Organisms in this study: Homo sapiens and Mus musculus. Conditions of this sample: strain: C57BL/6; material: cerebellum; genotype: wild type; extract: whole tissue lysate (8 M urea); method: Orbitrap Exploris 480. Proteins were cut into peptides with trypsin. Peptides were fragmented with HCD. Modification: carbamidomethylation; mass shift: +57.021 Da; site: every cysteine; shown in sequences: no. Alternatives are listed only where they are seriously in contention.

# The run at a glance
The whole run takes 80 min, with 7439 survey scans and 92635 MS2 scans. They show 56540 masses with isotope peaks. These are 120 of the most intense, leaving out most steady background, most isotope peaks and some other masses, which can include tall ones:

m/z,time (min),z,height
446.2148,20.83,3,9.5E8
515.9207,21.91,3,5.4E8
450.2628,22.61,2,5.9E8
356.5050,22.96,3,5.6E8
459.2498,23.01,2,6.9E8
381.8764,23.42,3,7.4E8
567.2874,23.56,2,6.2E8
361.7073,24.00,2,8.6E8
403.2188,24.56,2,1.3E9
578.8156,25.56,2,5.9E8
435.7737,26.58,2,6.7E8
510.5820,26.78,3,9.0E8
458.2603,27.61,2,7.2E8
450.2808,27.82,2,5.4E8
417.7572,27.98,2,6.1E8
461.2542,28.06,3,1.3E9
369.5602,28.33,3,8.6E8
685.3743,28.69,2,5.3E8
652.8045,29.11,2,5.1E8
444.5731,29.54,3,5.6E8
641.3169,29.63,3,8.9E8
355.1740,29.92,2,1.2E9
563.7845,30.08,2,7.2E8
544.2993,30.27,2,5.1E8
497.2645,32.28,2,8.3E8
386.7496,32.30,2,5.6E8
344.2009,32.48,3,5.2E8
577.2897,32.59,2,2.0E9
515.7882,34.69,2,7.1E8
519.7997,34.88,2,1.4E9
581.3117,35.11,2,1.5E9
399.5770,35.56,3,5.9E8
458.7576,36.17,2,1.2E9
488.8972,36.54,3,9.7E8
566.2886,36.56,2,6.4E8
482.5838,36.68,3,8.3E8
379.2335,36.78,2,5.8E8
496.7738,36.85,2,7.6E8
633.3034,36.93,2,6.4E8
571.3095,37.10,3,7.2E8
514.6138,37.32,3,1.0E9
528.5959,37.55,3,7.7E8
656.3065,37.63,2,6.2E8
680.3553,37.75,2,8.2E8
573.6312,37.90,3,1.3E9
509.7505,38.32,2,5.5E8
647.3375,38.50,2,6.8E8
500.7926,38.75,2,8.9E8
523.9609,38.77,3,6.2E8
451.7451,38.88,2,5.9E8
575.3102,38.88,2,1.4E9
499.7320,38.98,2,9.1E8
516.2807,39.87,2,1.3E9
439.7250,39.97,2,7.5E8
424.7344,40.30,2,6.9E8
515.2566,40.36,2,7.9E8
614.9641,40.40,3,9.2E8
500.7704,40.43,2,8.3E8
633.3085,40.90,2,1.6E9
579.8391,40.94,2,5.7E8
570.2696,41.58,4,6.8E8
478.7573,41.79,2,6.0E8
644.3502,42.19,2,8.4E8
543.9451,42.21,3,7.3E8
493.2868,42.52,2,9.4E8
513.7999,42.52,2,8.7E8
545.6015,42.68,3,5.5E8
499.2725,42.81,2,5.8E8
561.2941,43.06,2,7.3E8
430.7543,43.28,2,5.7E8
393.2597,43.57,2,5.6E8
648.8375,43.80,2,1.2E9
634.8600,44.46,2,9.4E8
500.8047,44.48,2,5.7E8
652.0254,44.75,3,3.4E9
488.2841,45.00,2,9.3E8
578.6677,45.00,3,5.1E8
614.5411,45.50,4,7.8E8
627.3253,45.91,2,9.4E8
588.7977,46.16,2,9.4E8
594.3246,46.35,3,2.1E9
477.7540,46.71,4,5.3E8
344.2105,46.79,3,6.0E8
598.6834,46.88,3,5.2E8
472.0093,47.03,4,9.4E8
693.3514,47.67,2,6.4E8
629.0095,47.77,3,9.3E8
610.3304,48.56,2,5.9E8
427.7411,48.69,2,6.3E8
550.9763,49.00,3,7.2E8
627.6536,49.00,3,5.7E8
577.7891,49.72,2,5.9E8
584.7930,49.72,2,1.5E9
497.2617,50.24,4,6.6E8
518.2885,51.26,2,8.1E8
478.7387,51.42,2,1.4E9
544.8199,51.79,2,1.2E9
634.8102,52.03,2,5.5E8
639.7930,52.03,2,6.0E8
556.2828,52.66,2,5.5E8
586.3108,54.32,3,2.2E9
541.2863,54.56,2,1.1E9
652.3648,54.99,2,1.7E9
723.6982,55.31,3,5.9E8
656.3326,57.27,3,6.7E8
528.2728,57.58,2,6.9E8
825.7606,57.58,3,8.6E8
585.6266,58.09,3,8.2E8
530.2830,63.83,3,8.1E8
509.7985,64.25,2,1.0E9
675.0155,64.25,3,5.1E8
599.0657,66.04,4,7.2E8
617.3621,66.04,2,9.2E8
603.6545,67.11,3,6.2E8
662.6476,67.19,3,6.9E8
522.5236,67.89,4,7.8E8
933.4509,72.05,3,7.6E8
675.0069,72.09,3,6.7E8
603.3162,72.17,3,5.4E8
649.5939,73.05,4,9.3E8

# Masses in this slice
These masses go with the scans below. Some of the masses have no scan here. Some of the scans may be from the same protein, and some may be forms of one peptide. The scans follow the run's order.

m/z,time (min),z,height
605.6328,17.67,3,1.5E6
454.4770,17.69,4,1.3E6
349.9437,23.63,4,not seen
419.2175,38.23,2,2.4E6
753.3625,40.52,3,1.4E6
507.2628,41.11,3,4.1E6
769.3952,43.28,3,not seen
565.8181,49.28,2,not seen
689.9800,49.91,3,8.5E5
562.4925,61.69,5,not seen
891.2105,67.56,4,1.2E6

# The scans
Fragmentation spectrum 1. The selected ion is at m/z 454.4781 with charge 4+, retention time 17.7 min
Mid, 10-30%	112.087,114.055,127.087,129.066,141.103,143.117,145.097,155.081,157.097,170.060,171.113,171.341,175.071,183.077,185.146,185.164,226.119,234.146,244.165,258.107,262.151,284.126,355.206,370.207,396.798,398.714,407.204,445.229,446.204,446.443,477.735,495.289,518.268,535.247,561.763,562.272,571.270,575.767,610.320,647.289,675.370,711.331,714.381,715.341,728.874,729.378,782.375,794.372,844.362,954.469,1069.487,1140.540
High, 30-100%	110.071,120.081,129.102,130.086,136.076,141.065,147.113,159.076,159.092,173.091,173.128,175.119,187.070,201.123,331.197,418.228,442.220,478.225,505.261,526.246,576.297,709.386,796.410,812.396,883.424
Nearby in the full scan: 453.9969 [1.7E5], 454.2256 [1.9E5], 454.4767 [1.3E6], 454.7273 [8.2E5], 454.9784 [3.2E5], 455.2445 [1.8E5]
Candidate peptides:
1) GEATAERPGEAAVASSPSK (99%)
Explained peaks: 147.11 y1+, 234.15 y2+, 331.20 y3+, 418.23 y4+, 505.26 y5+, 576.30 y6+, 675.37 y7+, 728.87 y15++, 187.07 b2+, 258.11 b3+, 715.34 b7+, 812.40 b8+, 1069.49 b11+, 535.25 b11++, 1140.54 b12+, 129.10 y1-H2O+, 130.09 y1-NH3+, 157.10 y3-H2O++, 729.38 y8-NH3+, 794.37 b8-H2O+, 526.25 b11-H2O++, 561.76 b12-H2O++, 782.38 b17-H2O++, 159.08 a2+, 284.13 int. PGE, 112.09 immonium R-NH3

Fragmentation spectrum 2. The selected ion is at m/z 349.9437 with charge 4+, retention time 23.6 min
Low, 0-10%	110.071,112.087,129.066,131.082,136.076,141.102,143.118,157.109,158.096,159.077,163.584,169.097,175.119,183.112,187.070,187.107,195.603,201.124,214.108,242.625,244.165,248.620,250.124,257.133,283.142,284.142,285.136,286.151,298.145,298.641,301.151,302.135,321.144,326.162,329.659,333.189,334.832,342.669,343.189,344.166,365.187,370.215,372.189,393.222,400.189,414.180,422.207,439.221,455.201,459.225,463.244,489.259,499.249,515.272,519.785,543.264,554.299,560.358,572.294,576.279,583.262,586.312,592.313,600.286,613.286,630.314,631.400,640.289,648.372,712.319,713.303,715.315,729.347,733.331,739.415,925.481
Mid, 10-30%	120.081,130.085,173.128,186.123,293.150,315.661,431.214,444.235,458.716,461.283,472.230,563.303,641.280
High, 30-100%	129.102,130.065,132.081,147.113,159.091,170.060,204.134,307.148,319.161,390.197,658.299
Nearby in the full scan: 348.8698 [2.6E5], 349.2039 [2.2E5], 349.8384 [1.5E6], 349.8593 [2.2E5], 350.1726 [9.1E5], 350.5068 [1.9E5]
Candidate peptides:
1) ASLSLADHRELGK (99%)
Explained peaks: 147.11 y1+, 204.13 y2+, 739.42 y6+, 370.22 y6++, 925.48 y8+, 463.24 y8++, 519.79 y9++, 563.30 y10++, 159.08 b2+, 129.10 y1-H2O+, 130.09 y1-NH3+, 186.12 y2-H2O+, 187.11 y2-NH3+, 554.30 y10-H2O++, 131.08 a2+, 244.17 a3+, 110.07 immonium H, 112.09 immonium R-NH3

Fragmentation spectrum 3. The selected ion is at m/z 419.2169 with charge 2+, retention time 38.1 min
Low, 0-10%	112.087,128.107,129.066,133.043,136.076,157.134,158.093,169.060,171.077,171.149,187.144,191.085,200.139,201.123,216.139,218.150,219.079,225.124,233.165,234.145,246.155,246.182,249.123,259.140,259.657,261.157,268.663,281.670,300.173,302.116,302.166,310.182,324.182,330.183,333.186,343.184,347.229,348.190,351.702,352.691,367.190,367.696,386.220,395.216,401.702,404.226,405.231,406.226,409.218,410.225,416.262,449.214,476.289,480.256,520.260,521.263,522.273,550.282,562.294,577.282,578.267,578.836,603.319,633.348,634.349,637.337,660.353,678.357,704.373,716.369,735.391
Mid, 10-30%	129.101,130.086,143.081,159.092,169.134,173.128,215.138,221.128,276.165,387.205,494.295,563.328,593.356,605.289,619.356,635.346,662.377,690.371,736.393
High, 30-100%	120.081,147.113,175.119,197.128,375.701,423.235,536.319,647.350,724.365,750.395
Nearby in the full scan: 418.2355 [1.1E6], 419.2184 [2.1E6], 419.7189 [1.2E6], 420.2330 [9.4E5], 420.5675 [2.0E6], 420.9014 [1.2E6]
Candidate peptides:
1) SMT[-18.0106]LFTR (90%)
Explained peaks: 175.12 y1+, 276.17 y2+, 423.24 y3+, 536.32 y4+, 268.66 y4++, 619.36 y5+, 310.18 y5++, 750.40 y6+, 375.70 y6++, 219.08 b2+, 302.12 b3+, 158.09 y1-NH3+, 259.14 y2-NH3+, 259.66 y4-H2O++, 367.19 y6-NH3++, 191.09 a2+, 112.09 immonium R-NH3, 120.08 immonium F

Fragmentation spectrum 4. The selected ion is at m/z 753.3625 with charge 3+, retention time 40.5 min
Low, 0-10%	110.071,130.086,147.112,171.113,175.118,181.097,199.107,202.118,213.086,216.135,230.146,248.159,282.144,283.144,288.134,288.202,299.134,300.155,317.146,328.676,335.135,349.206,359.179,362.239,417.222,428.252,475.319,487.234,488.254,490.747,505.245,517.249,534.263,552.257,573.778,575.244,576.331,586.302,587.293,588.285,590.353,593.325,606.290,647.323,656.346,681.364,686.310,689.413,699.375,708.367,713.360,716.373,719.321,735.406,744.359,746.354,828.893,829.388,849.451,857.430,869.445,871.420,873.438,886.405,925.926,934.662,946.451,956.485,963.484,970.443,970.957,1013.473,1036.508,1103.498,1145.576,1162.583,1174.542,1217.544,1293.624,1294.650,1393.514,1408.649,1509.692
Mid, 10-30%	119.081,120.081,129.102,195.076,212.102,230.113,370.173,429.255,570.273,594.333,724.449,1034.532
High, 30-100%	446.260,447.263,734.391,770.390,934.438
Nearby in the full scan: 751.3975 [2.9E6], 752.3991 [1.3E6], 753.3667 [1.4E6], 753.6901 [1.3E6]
Candidate peptides:
1) FSITHISDSDAQSVGGPAAGAGGR (99%)
Explained peaks: 175.12 y1+, 417.22 y5+, 488.25 y6+, 656.35 y8+, 328.68 y8++, 713.36 y9+, 770.39 y10+, 869.45 y11+, 956.49 y12+, 586.30 b5+, 699.38 b6+, 1103.50 b10+, 552.26 b10++, 1174.54 b11+, 534.26 y13-NH3++, 681.36 b6-H2O+, 686.31 b13-H2O++, 110.07 immonium H, 120.08 immonium F

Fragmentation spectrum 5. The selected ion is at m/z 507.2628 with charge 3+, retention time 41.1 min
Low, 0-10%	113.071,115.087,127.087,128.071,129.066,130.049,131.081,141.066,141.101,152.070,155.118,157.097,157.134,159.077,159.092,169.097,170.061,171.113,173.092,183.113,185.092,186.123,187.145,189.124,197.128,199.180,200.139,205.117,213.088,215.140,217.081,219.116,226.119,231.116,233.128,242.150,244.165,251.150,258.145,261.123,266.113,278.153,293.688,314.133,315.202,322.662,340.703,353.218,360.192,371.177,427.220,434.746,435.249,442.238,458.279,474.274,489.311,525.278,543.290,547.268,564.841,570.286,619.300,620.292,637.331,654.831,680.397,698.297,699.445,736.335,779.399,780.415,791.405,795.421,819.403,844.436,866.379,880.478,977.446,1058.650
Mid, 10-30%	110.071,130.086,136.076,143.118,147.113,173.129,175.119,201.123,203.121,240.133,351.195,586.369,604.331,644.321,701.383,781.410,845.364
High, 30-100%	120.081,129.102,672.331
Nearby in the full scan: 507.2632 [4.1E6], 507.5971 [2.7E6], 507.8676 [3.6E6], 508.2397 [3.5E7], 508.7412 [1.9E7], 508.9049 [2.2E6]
Candidate peptides:
1) DRGLTEFPSELQK (99%)
Explained peaks: 147.11 y1+, 604.33 y5+, 701.38 y6+, 351.20 y6++, 442.24 b4+, 543.29 b5+, 672.33 b6+, 819.40 b7+, 129.10 y1-H2O+, 130.09 y1-NH3+, 258.15 y2-NH3+, 525.28 b5-H2O+, 791.41 a7+, 314.13 int. PSE, 427.22 int. PSEL, 120.08 immonium F

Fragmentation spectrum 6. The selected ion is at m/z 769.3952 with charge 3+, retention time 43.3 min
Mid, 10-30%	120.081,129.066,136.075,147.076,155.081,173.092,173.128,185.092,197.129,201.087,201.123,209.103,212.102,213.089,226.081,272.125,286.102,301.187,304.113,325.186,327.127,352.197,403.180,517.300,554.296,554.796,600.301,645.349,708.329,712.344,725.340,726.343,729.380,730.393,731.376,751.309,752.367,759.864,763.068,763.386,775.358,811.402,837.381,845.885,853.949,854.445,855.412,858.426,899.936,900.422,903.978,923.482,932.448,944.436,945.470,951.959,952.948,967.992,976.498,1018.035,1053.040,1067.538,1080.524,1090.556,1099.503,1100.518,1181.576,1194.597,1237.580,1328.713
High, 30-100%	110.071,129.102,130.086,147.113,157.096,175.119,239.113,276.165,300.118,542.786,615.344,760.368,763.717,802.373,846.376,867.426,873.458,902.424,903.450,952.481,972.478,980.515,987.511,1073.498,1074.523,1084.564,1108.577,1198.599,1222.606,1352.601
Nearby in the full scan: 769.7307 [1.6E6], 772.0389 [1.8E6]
Candidate peptides:
1) GAGPEIRDAIQNPNDIQLQEK (99%)
Explained peaks: 147.11 y1+, 517.30 y4+, 645.35 y5+, 873.46 y7+, 987.51 y8+, 1084.56 y9+, 542.79 y9++, 1198.60 y10+, 129.07 b2+, 867.43 b9+, 980.52 b10+, 1108.58 b11+, 554.80 b11++, 1222.61 b12+, 1080.52 b20++, 129.10 y1-H2O+, 130.09 y1-NH3+, 1067.54 y9-NH3+, 1181.58 y10-NH3+, 1090.56 b11-H2O+, 763.39 parent-H2O+++, 763.72 parent-NH3+++, 327.13 int. PND

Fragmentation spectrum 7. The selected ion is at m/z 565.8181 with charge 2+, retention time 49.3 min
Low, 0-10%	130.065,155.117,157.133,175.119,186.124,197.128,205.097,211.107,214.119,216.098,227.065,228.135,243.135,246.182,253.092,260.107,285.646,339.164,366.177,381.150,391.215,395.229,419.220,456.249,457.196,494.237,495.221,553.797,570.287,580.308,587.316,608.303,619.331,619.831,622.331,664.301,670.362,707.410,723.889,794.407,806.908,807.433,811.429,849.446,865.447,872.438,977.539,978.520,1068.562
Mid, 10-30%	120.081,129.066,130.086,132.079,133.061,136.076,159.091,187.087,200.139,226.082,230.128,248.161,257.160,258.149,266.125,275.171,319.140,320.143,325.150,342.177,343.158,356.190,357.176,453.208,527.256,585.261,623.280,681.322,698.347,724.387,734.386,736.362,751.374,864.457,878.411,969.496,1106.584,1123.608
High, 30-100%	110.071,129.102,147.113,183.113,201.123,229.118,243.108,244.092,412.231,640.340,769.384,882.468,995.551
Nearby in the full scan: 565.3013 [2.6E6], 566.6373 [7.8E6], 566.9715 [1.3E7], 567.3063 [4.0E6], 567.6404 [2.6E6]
Candidate peptides:
1) NELHKFKSK (98%)
Explained peaks: 147.11 y1+, 244.09 b2+, 357.18 b3+, 494.24 b4+, 622.33 b5+, 129.10 y1-H2O+, 130.09 y1-NH3+, 226.08 b2-H2O+, 227.07 b2-NH3+, 339.16 b3-H2O+, 216.10 a2+, 110.07 immonium H, 120.08 immonium F
Likely co-fragmented peptide: IDQVNQLLELDHQK [z=3] - 229.12 b2+, 275.17 y2+, 412.23 y3+, 527.26 y4+, 570.29 b5+, 640.34 y5+, 698.35 b6+, 769.38 y6+, 811.43 b7+, 882.47 y7+, 995.55 y8+, 1123.61 y9+

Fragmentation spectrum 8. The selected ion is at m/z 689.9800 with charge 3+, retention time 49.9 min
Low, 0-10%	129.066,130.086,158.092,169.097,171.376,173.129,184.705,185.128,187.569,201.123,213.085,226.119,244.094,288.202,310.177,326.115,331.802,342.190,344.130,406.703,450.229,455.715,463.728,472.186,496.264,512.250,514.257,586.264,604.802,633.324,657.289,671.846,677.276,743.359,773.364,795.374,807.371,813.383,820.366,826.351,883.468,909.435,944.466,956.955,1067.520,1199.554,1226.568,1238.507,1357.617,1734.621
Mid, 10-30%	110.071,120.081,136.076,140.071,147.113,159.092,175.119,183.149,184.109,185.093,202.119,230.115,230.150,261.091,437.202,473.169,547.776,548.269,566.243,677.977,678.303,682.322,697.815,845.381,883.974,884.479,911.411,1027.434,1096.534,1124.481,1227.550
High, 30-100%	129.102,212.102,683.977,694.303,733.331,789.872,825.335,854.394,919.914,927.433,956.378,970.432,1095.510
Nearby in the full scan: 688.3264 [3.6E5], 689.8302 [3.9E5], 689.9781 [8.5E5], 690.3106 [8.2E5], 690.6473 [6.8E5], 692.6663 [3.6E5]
Candidate peptides:
1) QTMELARNPAMMQEMMR (99%)
Explained peaks: 175.12 y1+, 437.20 y3+, 566.24 y4+, 694.30 y5+, 825.34 y6+, 956.38 y7+, 1027.43 y8+, 1124.48 y9+, 1238.51 y10+, 697.82 y11++, 733.33 y12++, 789.87 y13++, 854.39 y14++, 919.91 y15++, 970.43 y16++, 230.12 b2+, 944.47 b8+, 158.09 y1-NH3+, 677.28 y5-NH3+, 845.38 y14-H2O++, 911.41 y15-NH3++, 212.10 b2-H2O+, 213.09 b2-NH3+, 344.13 b3-NH3+, 472.19 b4-H2O+, 473.17 b4-NH3+, 586.26 b5-NH3+, 657.29 b6-NH3+, 813.38 b7-NH3+, 406.70 b7-H2O++, 927.43 b8-NH3+, 463.73 b8-H2O++, 512.25 b9-H2O++, 1095.51 b10-NH3+, 547.78 b10-H2O++, 548.27 b10-NH3++, 1226.57 b11-NH3+, 1357.62 b12-NH3+, 807.37 b14-H2O++, 202.12 a2+, 683.98 parent-H2O+++, 169.10 int. PA, 185.13 int. LA, 261.09 int. ME, 342.19 int. ARN

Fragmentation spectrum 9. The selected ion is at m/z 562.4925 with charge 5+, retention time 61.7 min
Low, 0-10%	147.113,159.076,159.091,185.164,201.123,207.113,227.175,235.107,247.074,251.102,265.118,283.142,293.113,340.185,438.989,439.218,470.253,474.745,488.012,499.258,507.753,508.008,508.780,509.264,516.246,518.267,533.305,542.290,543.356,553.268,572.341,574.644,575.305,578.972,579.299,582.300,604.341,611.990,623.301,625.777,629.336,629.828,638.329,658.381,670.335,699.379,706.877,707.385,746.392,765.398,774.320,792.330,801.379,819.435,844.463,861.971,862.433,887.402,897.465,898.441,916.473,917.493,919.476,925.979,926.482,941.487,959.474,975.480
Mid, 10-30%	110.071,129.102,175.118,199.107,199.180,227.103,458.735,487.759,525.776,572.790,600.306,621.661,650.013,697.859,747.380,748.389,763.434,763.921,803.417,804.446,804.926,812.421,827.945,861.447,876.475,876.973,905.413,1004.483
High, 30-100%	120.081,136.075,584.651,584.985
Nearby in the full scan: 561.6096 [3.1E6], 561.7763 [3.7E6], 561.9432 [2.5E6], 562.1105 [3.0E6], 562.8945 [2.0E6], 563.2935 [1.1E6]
Candidate peptides:
1) ERAAATFNPELITHILDGSPENTRR (99%)
Explained peaks: 175.12 y1+, 916.47 y8+, 458.74 y8++, 516.25 y9++, 572.79 y10++, 629.34 y11++, 697.86 y12++, 748.39 y13++, 804.93 y14++, 574.64 y15+++, 925.98 y16++, 650.01 y17+++, 499.26 b5+, 600.31 b6+, 747.38 b7+, 898.44 y8-H2O+, 917.49 y16-NH3++, 582.30 b6-H2O+, 340.19 int. PEL, 110.07 immonium H, 120.08 immonium F, 926.48 y16++ 13C
Likely co-fragmented peptide: FFDHSGTLVMDAYEPEISRLHDSLATERK [z=6] - 147.11 y1+, 533.31 y4+, 604.34 y5+, 792.33 b7+, 905.41 b8+, 1004.48 b9+

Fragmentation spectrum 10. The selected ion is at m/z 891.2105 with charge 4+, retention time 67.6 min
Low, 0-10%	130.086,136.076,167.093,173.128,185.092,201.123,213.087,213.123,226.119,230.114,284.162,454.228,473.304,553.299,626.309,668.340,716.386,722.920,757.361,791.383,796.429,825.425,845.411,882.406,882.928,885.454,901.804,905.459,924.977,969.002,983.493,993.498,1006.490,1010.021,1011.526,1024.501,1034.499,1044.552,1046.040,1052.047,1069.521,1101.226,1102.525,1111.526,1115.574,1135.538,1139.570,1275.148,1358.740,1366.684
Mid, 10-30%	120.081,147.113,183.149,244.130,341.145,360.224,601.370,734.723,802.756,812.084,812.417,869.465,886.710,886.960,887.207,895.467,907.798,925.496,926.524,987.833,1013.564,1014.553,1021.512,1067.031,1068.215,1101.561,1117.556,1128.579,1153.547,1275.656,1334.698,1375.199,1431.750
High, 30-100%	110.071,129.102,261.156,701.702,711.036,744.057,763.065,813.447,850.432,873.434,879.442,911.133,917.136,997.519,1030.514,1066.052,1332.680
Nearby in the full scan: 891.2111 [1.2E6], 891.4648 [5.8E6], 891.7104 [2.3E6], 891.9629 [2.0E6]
Candidate peptides:
1) [+43.0058]-AVAVGRPSNEELRNLSLSGHVGFDSLPDQLVNK (40%)
Explained peaks: 147.11 y1+, 261.16 y2+, 360.22 y3+, 473.30 y4+, 601.37 y5+, 716.39 y6+, 813.45 y7+, 926.52 y8+, 1013.56 y9+, 1128.58 y10+, 1275.66 y11+, 1332.68 y12+, 1431.75 y13+, 895.47 b9+, 1024.50 b10+, 1153.55 b11+, 825.43 b15++, 925.50 b17++, 969.00 b18++, 997.52 b19++, 1066.05 b20++, 711.04 b20+++, 1115.57 b21++, 744.06 b21+++, 763.07 b22+++, 812.08 b23+++, 1275.15 b24++, 850.43 b24+++, 879.44 b25+++, 1375.20 b26++, 917.14 b26+++, 987.83 b28+++, 1030.51 b29+++, 1068.22 b30+++, 1101.23 b31+++, 129.10 y1-H2O+, 130.09 y1-NH3+, 244.13 y2-NH3+, 796.43 y7-NH3+, 1006.49 b10-H2O+, 1135.54 b11-H2O+, 1366.68 b26-NH3++, 886.71 parent-H2O++++, 886.96 parent-NH3++++, 173.13 int. LS-CO, 185.09 int. PS, 201.12 int. LS, 213.09 int. PD, 341.15 int. PDQ, 454.23 int. LPDQ, 553.30 int. PDQLV, 110.07 immonium H, 120.08 immonium F, 812.42 b23+++ 13C, 887.21 parent-NH3++++ 13C, 1101.56 b31+++ 13C

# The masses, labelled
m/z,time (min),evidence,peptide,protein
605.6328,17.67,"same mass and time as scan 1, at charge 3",GEATAERPGEAAVASSPSK,Marcks
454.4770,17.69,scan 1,GEATAERPGEAAVASSPSK,Marcks
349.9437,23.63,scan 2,ASLSLADHRELGK,Nckap1
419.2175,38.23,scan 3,SMT[-18.0106]LFTR,Thyn1
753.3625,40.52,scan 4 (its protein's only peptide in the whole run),FSITHISDSDAQSVGGPAAGAGGR,Aatk (rests on one peptide)
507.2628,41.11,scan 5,DRGLTEFPSELQK,Lrrc57
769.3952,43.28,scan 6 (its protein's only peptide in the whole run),GAGPEIRDAIQNPNDIQLQEK,Cyria (rests on one peptide)
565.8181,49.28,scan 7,NELHKFKSK,Septin11
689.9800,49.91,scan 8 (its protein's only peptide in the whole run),QTMELARNPAMMQEMMR,UBQLN4 (rests on one peptide)
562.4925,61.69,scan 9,ERAAATFNPELITHILDGSPENTRR,Acox1
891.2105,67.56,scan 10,[+43.0058]-AVAVGRPSNEELRNLSLSGHVGFDSLPDQLVNK (only a guess),"Septin11, if the peptide is right"